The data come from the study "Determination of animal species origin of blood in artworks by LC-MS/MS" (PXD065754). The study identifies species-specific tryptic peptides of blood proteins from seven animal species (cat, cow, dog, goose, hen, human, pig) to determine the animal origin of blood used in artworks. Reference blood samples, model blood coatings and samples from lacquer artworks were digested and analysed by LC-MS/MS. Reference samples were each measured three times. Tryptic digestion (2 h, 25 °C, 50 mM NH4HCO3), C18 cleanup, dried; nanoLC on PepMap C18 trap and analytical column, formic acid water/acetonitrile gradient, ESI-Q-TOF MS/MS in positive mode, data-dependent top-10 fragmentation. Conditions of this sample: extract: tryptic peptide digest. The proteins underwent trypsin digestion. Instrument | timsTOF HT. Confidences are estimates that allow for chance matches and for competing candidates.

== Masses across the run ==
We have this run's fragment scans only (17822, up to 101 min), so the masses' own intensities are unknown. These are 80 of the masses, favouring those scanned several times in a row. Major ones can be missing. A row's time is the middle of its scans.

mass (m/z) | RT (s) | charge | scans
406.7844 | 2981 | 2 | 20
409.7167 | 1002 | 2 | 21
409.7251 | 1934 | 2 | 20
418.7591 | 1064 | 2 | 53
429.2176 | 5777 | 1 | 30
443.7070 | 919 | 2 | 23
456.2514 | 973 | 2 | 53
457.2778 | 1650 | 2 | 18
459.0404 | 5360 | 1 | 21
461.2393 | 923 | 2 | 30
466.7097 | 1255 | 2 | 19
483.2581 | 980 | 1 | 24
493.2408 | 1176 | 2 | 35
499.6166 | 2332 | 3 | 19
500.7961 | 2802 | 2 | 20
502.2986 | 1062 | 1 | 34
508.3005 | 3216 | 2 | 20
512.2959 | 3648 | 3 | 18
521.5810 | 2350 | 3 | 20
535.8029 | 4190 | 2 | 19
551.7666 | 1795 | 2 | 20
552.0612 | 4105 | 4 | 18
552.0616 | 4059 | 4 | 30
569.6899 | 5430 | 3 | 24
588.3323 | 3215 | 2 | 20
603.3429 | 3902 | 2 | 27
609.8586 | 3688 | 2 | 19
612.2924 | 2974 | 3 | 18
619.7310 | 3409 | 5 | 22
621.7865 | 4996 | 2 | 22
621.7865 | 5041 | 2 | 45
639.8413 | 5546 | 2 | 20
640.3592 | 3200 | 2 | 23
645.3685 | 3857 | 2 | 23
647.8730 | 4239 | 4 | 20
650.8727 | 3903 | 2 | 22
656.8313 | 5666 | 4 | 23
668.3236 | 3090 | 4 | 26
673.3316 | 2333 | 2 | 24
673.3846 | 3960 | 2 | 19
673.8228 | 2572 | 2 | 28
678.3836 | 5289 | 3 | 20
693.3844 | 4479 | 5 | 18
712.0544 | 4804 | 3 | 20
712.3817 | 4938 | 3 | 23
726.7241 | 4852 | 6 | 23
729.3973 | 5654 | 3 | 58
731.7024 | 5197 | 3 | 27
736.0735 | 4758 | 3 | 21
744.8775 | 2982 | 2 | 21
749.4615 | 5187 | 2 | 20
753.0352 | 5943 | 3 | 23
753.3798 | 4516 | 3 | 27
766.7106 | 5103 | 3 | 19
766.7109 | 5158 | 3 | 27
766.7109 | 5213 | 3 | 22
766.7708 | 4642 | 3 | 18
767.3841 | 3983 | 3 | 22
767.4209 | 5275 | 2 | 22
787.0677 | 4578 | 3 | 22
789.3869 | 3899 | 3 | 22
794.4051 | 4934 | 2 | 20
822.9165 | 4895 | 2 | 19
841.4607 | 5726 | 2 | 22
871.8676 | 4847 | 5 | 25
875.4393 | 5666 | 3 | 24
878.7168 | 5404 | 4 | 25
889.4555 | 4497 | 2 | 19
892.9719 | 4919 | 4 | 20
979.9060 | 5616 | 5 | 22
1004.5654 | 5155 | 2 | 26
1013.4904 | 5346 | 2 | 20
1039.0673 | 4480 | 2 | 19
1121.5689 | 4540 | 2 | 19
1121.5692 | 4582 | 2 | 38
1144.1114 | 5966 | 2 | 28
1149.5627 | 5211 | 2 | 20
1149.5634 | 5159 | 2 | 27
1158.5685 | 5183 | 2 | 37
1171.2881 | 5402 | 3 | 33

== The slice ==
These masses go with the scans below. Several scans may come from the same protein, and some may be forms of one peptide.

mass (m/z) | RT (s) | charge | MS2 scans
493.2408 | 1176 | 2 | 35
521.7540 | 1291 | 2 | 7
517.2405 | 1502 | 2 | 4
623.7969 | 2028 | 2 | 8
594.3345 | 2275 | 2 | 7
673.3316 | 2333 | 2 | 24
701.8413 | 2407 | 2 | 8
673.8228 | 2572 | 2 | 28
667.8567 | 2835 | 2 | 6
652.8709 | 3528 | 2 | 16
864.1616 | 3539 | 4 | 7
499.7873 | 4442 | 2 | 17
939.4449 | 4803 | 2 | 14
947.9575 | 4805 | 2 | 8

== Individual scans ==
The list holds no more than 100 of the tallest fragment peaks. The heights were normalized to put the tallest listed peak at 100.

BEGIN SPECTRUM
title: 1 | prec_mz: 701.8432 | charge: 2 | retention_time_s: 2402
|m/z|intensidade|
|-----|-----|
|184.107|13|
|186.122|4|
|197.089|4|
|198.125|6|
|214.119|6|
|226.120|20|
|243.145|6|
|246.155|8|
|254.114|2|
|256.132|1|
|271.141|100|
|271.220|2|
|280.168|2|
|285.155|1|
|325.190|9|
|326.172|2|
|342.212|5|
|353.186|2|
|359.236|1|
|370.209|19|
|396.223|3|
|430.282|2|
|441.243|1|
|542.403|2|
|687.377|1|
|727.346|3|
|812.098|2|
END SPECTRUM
Fragment matches:
271.141 → b2
370.209 → b3
246.155 → y2
214.119 → internal-NV
243.145 → a2
342.212 → a3
186.122 → internal-NV-CO
353.186 → b3-NH3
430.282 → y4
254.114 → b2-NH3
441.243 → b4
687.377 → y7
359.236 → y3
285.155 → internal-NVA
Best match: (cam)-VNVADC(cam)GAEALAR (prob. 70%)
Protein: Hemoglobin beta A subunit (HBB, C7EM11) (or a close relative), if the peptide is right

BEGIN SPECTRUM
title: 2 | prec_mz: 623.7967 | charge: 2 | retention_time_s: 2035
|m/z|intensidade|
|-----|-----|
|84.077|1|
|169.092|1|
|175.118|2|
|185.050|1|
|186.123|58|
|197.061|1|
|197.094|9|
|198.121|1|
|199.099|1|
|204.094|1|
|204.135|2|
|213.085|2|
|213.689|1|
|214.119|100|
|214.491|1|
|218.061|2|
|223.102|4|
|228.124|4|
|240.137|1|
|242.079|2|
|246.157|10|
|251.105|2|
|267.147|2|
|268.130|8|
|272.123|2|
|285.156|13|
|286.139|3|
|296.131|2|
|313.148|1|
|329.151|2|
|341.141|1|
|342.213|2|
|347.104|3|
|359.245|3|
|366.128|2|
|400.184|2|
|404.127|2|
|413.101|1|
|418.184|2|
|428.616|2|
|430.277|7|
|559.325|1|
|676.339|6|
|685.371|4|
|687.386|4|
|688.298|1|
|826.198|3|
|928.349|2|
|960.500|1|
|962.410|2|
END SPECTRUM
Fragment matches:
214.119 → b2
186.123 → a2
285.156 → b3
246.157 → y2
197.094 → b2-NH3
268.130 → b3-NH3
430.277 → y4
687.386 → y7
359.245 → y3
286.139 → internal-VAD
347.104 → internal-ADC(cam)
400.184 → b4
218.061 → internal-C(cam)G
272.123 → internal-AEA
267.147 → b3-H2O
404.127 → internal-ADC(cam)G
175.118 → y1
342.213 → y3-NH3
559.325 → y5
Best match: NVADC(cam)GAEALAR (prob. 99%)
Protein: Hemoglobin beta A subunit (HBB, C7EM11) (or a close relative)

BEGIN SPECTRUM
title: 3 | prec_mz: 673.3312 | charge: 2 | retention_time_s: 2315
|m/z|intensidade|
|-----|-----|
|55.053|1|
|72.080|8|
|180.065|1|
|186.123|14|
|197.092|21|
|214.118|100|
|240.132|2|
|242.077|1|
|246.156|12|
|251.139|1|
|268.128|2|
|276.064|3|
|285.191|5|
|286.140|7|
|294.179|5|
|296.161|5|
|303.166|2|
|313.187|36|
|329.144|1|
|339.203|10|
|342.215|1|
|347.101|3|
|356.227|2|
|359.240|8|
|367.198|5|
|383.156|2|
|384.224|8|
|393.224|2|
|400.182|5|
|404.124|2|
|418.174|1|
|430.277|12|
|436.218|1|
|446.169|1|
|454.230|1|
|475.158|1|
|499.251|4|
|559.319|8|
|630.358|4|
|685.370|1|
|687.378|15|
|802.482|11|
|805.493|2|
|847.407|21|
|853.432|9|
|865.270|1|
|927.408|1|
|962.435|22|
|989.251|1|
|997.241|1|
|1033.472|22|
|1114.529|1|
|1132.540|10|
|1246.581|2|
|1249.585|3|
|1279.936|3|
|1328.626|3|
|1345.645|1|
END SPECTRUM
Against scan 2, the neutral mass is about 99.07 Da heavier. Recurring here: that scan's y2, y3, y4, y5 and y7. Shifted by that mass: that scan's b2 to 313.187 (b3 here), b3 to 384.224 (b4 here), b4 to 499.251 (b5 here).
Fragment matches:
214.118 → b2
313.187 → b3
1033.472 → y10
962.435 → y9
847.407 → y8
197.092 → b2-NH3
687.378 → y7
186.123 → a2
246.156 → y2
430.277 → y4
1132.540 → y11
72.080 → imm V
559.319 → y5
384.224 → b4
359.240 → y3
286.140 → internal-VAD
296.161 → b3-NH3
400.182 → internal-NVAD
367.198 → b4-NH3
285.191 → a3
630.358 → y6
499.251 → b5
347.101 → internal-ADC(cam)
276.064 → internal-DC(cam)
1246.581 → y12
356.227 → a4
404.124 → internal-ADC(cam)G
446.169 → internal-VADC(cam)
1345.645 → precursor
329.144 → internal-GAEA
1114.529 → y11-H2O
342.215 → y3-NH3
Best match: VNVADC(cam)GAEALAR (prob. 99%)
Protein: Hemoglobin beta A subunit (HBB, C7EM11) (or a close relative)

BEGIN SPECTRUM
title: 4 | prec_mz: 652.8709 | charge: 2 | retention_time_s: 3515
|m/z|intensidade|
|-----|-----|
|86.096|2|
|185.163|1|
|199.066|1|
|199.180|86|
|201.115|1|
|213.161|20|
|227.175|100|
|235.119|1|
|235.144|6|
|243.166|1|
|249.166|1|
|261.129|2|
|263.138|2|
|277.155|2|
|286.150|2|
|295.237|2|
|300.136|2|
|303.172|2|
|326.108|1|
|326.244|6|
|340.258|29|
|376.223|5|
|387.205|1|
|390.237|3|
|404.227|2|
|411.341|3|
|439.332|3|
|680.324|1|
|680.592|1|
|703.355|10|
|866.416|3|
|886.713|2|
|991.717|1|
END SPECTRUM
Fragment matches:
227.175 → b2
199.180 → a2
340.258 → b3
213.161 → internal-IV
703.355 → y5
235.144 → internal-VY-CO
326.244 → internal-LIV
376.223 → internal-IVY
439.332 → b4
866.416 → y6
86.096 → imm L/I
404.227 → y3
300.136 → internal-PW(ox)
286.150 → y2-NH3
303.172 → y2
263.138 → internal-VY
387.205 → y3-NH3
Best match: LLIVYPW(ox)TQR (prob. 55%); or LLIVYP(ox)WTQR (prob. 15%)
Too few site-determining ions to place the modification firmly.
Protein: Hemoglobin beta A subunit (HBB, C7EM11) (or a close relative), if the peptide is right

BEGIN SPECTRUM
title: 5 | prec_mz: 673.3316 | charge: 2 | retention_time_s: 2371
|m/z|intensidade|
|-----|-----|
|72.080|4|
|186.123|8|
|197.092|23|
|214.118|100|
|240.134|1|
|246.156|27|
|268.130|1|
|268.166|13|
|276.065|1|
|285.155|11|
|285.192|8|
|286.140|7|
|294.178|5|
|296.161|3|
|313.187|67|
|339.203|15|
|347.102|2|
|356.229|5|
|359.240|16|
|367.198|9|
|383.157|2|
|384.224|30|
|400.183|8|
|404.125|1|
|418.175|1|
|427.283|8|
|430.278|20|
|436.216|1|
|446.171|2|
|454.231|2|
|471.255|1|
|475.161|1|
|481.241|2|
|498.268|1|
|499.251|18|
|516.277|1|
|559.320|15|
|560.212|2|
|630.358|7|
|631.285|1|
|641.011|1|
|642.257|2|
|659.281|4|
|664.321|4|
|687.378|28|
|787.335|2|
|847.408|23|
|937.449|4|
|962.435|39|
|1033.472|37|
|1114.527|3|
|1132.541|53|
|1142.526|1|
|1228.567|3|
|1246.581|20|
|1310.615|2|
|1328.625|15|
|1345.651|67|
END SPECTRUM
The same precursor as scan 3. Recurring here: that scan's y5, y6, y7, y8, y9, y10, y11 and y12.
Fragment matches:
214.118 → b2
313.187 → b3
1345.651 → precursor
1132.541 → y11
962.435 → y9
1033.472 → y10
384.224 → b4
687.378 → y7
246.156 → y2
847.408 → y8
197.092 → b2-NH3
1246.581 → y12
430.278 → y4
499.251 → b5
359.240 → y3
559.320 → y5
285.155 → internal-NVA
367.198 → b4-NH3
400.183 → internal-NVAD
285.192 → a3
186.123 → a2
630.358 → y6
286.140 → internal-VAD
356.229 → a4
659.281 → b6
72.080 → imm V
664.321 → precursor-H2O++
296.161 → b3-NH3
1114.527 → y11-H2O
1228.567 → y12-H2O
446.171 → internal-VADC(cam)
481.241 → b5-H2O
347.102 → internal-ADC(cam)
787.335 → b8
642.257 → b6-NH3
276.065 → internal-DC(cam)
631.285 → a6
471.255 → a5
404.125 → internal-ADC(cam)G
Best match: VNVADC(cam)GAEALAR (prob. 99%)
Protein: Hemoglobin beta A subunit (HBB, C7EM11) (or a close relative)

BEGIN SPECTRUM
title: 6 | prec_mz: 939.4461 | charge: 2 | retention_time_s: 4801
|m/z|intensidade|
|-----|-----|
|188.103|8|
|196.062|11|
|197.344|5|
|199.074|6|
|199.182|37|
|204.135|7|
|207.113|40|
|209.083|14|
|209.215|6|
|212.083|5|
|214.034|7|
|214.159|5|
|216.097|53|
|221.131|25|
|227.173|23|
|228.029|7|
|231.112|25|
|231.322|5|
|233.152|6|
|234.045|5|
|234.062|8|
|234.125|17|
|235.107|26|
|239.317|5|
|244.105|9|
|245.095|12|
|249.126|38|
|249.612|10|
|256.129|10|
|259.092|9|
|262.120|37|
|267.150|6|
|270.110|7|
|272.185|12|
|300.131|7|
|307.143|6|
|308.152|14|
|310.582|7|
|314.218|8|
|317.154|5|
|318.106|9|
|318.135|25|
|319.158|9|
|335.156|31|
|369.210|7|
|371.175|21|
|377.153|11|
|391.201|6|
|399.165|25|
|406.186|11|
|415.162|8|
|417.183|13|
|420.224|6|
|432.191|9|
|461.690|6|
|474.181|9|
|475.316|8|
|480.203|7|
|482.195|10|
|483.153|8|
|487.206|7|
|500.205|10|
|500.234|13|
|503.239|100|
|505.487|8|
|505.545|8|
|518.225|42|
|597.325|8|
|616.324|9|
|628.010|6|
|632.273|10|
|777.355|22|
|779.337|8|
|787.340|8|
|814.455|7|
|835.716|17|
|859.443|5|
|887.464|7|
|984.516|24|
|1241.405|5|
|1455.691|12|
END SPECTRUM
Fragment matches:
503.239 → y4
518.225 → b5
335.156 → y2
399.165 → b4-H2O
984.516 → y9
417.183 → b4
1455.691 → b14-NH3
406.186 → y3
256.129 → internal-PTG
500.205 → b5-H2O
632.273 → b6
616.324 → y5
779.337 → b7
270.110 → b3
887.464 → y8
Best match: (pyro)-QASFTNFDPTGLLPAC(cam)R (prob. 99%)
Protein: Carbonic anhydrase (A0A8B9E0K2)

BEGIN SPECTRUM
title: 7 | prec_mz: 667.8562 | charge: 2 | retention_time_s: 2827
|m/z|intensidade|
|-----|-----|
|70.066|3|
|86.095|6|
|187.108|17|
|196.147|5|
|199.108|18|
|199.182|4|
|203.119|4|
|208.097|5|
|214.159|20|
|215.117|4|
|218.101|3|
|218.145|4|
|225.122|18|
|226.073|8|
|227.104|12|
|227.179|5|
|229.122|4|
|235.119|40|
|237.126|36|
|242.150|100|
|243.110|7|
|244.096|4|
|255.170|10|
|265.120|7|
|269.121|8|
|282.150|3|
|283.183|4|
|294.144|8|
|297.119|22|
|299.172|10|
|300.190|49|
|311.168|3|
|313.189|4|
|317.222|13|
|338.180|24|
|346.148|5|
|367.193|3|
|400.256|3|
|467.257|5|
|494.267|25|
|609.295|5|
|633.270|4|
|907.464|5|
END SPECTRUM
Fragment matches:
242.150 → internal-GAL
300.190 → b3
494.267 → y4
338.180 → y2
187.108 → b2
299.172 → internal-LQG
86.095 → imm L/I
467.257 → b5-H2O
609.295 → y5
907.464 → y9
Best match: SVLQGGALDGVYR (prob. 99%)
Protein: Carbonic anhydrase (A0A8B9E0K2)

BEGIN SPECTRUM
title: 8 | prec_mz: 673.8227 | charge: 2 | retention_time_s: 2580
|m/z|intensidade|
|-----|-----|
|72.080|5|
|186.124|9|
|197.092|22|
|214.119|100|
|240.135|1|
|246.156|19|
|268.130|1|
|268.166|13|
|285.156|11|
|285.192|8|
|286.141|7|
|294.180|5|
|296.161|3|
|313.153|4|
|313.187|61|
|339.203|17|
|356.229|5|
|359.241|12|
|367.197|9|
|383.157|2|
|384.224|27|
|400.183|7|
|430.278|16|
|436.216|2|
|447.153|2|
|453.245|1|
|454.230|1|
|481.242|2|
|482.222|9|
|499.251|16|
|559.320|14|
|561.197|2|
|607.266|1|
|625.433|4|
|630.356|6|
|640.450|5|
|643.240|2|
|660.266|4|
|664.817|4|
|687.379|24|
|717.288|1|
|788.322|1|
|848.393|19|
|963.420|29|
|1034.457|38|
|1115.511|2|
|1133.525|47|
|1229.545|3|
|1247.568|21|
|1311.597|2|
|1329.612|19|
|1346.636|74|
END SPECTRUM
Fragment matches: none
Best match: none found

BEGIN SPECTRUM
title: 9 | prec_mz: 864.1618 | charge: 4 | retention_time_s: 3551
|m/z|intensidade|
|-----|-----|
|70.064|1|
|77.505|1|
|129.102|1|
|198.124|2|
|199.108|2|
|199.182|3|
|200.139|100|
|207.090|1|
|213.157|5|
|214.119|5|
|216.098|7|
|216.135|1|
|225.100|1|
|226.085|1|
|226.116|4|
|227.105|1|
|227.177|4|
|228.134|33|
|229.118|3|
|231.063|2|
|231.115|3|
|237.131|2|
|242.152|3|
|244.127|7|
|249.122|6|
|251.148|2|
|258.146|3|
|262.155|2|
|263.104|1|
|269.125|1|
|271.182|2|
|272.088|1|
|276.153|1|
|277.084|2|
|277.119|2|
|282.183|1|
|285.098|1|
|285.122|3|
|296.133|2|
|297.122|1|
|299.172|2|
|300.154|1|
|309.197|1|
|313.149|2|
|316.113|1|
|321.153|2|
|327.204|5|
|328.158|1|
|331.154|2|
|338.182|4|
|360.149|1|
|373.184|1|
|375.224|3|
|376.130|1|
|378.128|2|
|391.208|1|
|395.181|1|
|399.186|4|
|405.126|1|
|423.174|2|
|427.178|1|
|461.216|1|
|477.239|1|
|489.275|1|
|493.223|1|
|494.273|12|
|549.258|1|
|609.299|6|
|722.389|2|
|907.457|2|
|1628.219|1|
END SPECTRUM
Relative to scan 7, the neutral mass is about 2118.92 Da heavier. The peaks in common include scan 7's y2, y4, y5 and y9.
Fragment matches:
200.139 → a2
228.134 → b2
494.273 → y4
244.127 → internal-DK
249.122 → internal-EF-CO
609.299 → y5
214.119 → internal-VN
327.204 → b3
338.182 → y2
229.118 → internal-VE
242.152 → internal-LQ
423.174 → internal-NNGH
277.119 → internal-EF
299.172 → internal-LQG
198.124 → internal-KS-H2O
907.457 → y9
231.063 → internal-DD
722.389 → y6
321.153 → y2-NH3
378.128 → internal-FDD
225.100 → internal-HS
263.104 → internal-FD
405.126 → internal-DDSS
216.135 → internal-KS
300.154 → internal-ALD
207.090 → internal-HS-H2O
549.258 → b10++
309.197 → b3-H2O
477.239 → y4-NH3
Best match: NIVNNGHSFNVEFDDSSDKSVLQGGALDGVYR (prob. 90%)
Protein: Carbonic anhydrase (A0A8B9E0K2)

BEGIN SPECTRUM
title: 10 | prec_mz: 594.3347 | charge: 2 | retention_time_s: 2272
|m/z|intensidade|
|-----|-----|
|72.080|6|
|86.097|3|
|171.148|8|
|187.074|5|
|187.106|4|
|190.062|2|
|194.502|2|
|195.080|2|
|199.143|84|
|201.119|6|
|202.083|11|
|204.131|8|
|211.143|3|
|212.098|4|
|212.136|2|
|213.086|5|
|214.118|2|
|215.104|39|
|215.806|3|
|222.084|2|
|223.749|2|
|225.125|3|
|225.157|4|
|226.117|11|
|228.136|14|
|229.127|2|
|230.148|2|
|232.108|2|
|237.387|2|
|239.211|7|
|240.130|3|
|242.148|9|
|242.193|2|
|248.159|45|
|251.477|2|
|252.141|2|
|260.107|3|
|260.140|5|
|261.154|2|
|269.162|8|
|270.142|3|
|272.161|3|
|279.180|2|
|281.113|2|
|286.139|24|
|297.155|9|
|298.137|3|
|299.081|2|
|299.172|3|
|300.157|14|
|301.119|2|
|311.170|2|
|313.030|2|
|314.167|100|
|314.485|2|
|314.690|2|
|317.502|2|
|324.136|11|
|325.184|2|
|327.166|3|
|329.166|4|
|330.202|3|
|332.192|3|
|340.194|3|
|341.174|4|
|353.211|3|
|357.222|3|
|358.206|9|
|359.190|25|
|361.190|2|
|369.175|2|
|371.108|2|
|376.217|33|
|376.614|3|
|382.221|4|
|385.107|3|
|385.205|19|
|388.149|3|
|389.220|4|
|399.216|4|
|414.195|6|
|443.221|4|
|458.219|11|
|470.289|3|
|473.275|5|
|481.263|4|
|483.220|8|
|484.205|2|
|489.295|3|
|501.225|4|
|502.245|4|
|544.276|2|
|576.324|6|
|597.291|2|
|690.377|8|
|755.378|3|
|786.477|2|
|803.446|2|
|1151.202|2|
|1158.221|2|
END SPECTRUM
Fragment matches:
314.167 → b3
199.143 → b2
248.159 → y2
376.217 → y3
359.190 → y3-NH3
286.139 → internal-VDA
385.205 → b4
242.148 → internal-IQ
358.206 → y3-H2O
171.148 → a2
690.377 → y6
72.080 → imm V
576.324 → y5
414.195 → internal-DALN
443.221 → internal-NSIQ
489.295 → y4
86.097 → imm L/I
230.148 → y2-H2O
803.446 → y7
Best match: VVDALNSIQTK (prob. 99%)
Protein: Carbonic anhydrase (A0A8B9E0K2)

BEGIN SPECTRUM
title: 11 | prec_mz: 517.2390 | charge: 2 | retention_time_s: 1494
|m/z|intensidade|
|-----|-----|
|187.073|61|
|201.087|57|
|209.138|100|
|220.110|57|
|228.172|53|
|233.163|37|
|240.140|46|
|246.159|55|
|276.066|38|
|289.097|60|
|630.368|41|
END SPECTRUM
Fragment matches:
187.073 → b2
289.097 → internal-C(cam)GA
246.159 → y2
630.368 → y6
Best match: ADC(cam)GAEALAR (prob. 40%)
Protein: Hemoglobin beta A subunit (HBB, C7EM11) (or a close relative), if the peptide is right

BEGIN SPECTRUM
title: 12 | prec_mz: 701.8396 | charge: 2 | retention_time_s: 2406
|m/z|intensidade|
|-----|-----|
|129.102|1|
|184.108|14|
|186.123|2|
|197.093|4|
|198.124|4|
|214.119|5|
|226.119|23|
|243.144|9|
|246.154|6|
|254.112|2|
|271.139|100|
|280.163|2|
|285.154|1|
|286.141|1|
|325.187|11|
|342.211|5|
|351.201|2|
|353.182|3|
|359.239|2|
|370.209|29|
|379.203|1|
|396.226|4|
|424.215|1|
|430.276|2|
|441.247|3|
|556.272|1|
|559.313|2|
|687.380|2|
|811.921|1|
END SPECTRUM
Against scan 5, this peptide measures about 57.02 Da heavier. Shared peaks include scan 5's y2, y3, y4, y5 and y7. Shifted by that mass: scan 5's b2 to 271.139, b3 to 370.209, b4 to 441.247, b5 to 556.272.
Fragment matches:
271.139 → b2
370.209 → b3
243.144 → a2
246.154 → y2
214.119 → internal-NV
342.211 → a3
353.182 → b3-NH3
441.247 → b4
186.123 → internal-NV-CO
254.112 → b2-NH3
430.276 → y4
687.380 → y7
359.239 → y3
559.313 → y5
285.154 → internal-NVA
424.215 → y8++
129.102 → a1
286.141 → internal-VAD
556.272 → b5
Best match: (cam)-VNVADC(cam)GAEALAR (prob. 70%)
Protein: Hemoglobin beta A subunit (HBB, C7EM11) (or a close relative), if the peptide is right

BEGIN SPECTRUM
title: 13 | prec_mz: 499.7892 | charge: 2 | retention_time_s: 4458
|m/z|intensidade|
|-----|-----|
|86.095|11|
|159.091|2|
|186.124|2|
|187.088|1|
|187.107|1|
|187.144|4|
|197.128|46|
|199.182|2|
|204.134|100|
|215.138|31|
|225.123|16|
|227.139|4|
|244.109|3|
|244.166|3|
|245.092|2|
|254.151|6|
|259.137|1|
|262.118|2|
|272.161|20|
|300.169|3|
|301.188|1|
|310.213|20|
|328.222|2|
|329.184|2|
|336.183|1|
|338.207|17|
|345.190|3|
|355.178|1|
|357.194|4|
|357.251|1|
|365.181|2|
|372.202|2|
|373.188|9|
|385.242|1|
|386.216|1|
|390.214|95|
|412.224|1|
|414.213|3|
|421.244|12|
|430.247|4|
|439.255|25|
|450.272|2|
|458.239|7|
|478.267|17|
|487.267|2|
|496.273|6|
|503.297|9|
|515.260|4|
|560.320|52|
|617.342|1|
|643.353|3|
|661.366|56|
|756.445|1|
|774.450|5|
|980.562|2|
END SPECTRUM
Fragment matches:
204.134 → y2
390.214 → y3
661.366 → y6
560.320 → y5
197.128 → a2
215.138 → internal-IT
439.255 → b4
310.213 → a3
272.161 → internal-ITG
478.267 → b5-H2O
338.207 → b3
225.123 → b2
421.244 → b4-H2O
86.095 → imm L/I
373.188 → y3-NH3
503.297 → y4
458.239 → internal-TGLW
496.273 → b5
254.151 → internal-ITG-H2O
774.450 → y7
187.144 → internal-IT-CO
357.194 → internal-GLW
300.169 → internal-LW
643.353 → y6-H2O
244.109 → internal-WG
414.213 → internal-GLWG
186.124 → y2-H2O
372.202 → y3-H2O
328.222 → internal-LIT
159.091 → imm W
756.445 → y7-H2O
385.242 → internal-LITG
187.107 → y2-NH3
Best match: (pyro)-QLITGLWGK (prob. 99%)
Protein: Hemoglobin beta A subunit (HBB, C7EM11) (or a close relative)

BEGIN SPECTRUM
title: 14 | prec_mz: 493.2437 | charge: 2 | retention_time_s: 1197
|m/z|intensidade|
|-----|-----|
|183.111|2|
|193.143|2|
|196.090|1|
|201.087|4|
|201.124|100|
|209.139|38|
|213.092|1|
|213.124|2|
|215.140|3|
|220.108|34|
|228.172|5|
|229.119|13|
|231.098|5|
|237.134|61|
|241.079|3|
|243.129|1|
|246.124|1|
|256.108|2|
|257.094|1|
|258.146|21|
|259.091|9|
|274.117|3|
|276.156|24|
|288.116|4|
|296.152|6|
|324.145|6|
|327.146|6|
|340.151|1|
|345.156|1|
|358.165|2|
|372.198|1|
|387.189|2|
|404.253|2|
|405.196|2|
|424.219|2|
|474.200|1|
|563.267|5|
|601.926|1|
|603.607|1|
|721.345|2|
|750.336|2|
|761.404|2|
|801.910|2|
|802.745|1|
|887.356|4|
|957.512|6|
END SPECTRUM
Fragment matches:
237.134 → b2
209.139 → a2
276.156 → y2
258.146 → y2-H2O
327.146 → internal-WSA-H2O
563.267 → y5
387.189 → y3-H2O
405.196 → y3
474.200 → internal-WSAE
345.156 → internal-WSA
Best match: VHWSAEEK (prob. 90%)
Protein: Hemoglobin beta A subunit (HBB, C7EM11) (or a close relative)

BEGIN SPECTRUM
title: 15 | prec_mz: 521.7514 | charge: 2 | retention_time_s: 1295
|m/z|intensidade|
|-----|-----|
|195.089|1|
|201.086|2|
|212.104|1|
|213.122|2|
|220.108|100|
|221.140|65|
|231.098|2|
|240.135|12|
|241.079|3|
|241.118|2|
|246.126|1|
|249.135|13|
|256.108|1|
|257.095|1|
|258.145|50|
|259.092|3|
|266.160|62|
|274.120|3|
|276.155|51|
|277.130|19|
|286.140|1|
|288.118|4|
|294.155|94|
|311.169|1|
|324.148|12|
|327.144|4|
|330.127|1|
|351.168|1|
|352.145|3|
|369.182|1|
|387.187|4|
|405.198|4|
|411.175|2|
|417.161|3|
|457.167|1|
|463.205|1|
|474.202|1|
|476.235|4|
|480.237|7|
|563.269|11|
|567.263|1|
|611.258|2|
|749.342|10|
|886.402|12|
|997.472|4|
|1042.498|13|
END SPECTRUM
Compared with scan 14, this peptide measures about 57.02 Da heavier. Recurring here: that scan's y2, y3 and y5. Moved by the same mass: that scan's b2 to 294.155.
Fragment matches:
294.155 → b2
266.160 → a2
276.155 → y2
258.145 → y2-H2O
1042.498 → precursor
886.402 → y7
563.269 → y5
749.342 → y6
480.237 → b3
405.198 → y3
387.187 → y3-H2O
476.235 → y4
288.118 → internal-SAE
274.120 → internal-WS
259.092 → internal-EE
241.079 → internal-EE-H2O
417.161 → internal-SAEE
411.175 → internal-HWS
201.086 → internal-AE
231.098 → internal-EE-CO
567.263 → b4
256.108 → internal-WS-H2O
330.127 → internal-AEE
Best match: (cam)-VHWSAEEK (prob. 85%)
Protein: Hemoglobin beta A subunit (HBB, C7EM11) (or a close relative)

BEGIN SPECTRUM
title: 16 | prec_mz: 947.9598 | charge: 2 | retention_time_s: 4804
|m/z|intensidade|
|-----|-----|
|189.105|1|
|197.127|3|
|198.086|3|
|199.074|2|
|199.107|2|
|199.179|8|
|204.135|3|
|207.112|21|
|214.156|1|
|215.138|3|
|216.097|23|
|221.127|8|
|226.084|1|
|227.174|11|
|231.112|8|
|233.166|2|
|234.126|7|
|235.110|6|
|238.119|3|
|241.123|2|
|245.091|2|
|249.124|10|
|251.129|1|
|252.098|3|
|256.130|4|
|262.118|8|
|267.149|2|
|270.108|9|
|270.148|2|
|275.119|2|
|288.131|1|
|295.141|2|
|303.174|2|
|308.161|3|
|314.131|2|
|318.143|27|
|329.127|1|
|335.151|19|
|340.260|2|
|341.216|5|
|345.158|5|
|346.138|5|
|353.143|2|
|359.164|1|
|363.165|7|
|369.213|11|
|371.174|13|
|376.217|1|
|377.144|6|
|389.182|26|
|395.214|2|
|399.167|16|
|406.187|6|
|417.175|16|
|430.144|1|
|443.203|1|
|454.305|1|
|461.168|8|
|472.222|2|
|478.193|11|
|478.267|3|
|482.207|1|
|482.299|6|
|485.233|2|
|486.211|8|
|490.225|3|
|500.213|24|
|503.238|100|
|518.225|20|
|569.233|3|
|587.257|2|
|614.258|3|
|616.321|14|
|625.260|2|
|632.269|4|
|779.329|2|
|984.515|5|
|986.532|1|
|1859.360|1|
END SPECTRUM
Relative to scan 6, this peptide measures about 17.03 Da heavier. Shared peaks include that scan's y2, y3, y4, y5 and y9.
Fragment matches:
503.238 → y4
518.225 → b5-NH3
335.151 → y2
417.175 → b4-NH3
616.321 → y5
478.193 → internal-TNFD
369.213 → internal-PTGL
270.108 → b3-NH3
486.211 → y4-NH3
363.165 → internal-FTN
377.144 → internal-NFD
406.187 → y3
482.299 → internal-PTGLL
984.515 → y9
256.130 → internal-PTG
632.269 → b6-NH3
238.119 → internal-PTG-H2O
779.329 → b7-NH3
314.131 → internal-DPT
329.127 → internal-PAC(cam)
Best match: QASFTNFDPTGLLPAC(cam)R (prob. 85%)
Protein: Carbonic anhydrase (A0A8B9E0K2)

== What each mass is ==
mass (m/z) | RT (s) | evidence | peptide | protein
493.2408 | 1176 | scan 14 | VHWSAEEK | HBB (or a close relative)
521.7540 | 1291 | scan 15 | (cam)-VHWSAEEK | HBB (or a close relative)
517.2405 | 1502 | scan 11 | ADC(cam)GAEALAR (only a guess) | HBB (or a close relative), if the peptide is right
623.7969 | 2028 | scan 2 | NVADC(cam)GAEALAR | HBB (or a close relative)
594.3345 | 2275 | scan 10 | VVDALNSIQTK | Carbonic anhydrase (A0A8B9E0K2)
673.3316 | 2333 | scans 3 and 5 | VNVADC(cam)GAEALAR | HBB (or a close relative)
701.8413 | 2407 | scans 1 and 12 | (cam)-VNVADC(cam)GAEALAR (uncertain) | HBB (or a close relative), if the peptide is right
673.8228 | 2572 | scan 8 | unassigned | -
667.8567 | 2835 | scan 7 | SVLQGGALDGVYR | Carbonic anhydrase (A0A8B9E0K2)
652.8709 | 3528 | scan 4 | LLIVYPW(ox)TQR (uncertain) | HBB (or a close relative), if the peptide is right
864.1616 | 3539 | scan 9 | NIVNNGHSFNVEFDDSSDKSVLQGGALDGVYR | Carbonic anhydrase (A0A8B9E0K2)
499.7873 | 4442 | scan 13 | (pyro)-QLITGLWGK | HBB (or a close relative)
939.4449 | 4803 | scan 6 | (pyro)-QASFTNFDPTGLLPAC(cam)R | Carbonic anhydrase (A0A8B9E0K2)
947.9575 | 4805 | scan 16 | QASFTNFDPTGLLPAC(cam)R | Carbonic anhydrase (A0A8B9E0K2)

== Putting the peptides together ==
- Scans 2, 3, 5, 13, 14 and 15: 4 peptides of Hemoglobin beta A subunit (HBB, C7EM11). These scans cover residues 2-31 of its 147 residues. 1 of the peptides could also come from a close relative. Scans 1, 4, 11 and 12 may belong here too.
- Scans 6, 7, 9, 10 and 16: 4 peptides of Carbonic anhydrase (A0A8B9E0K2). These scans cover residues 80-111, 181-191 and 194-210 of its 282 residues.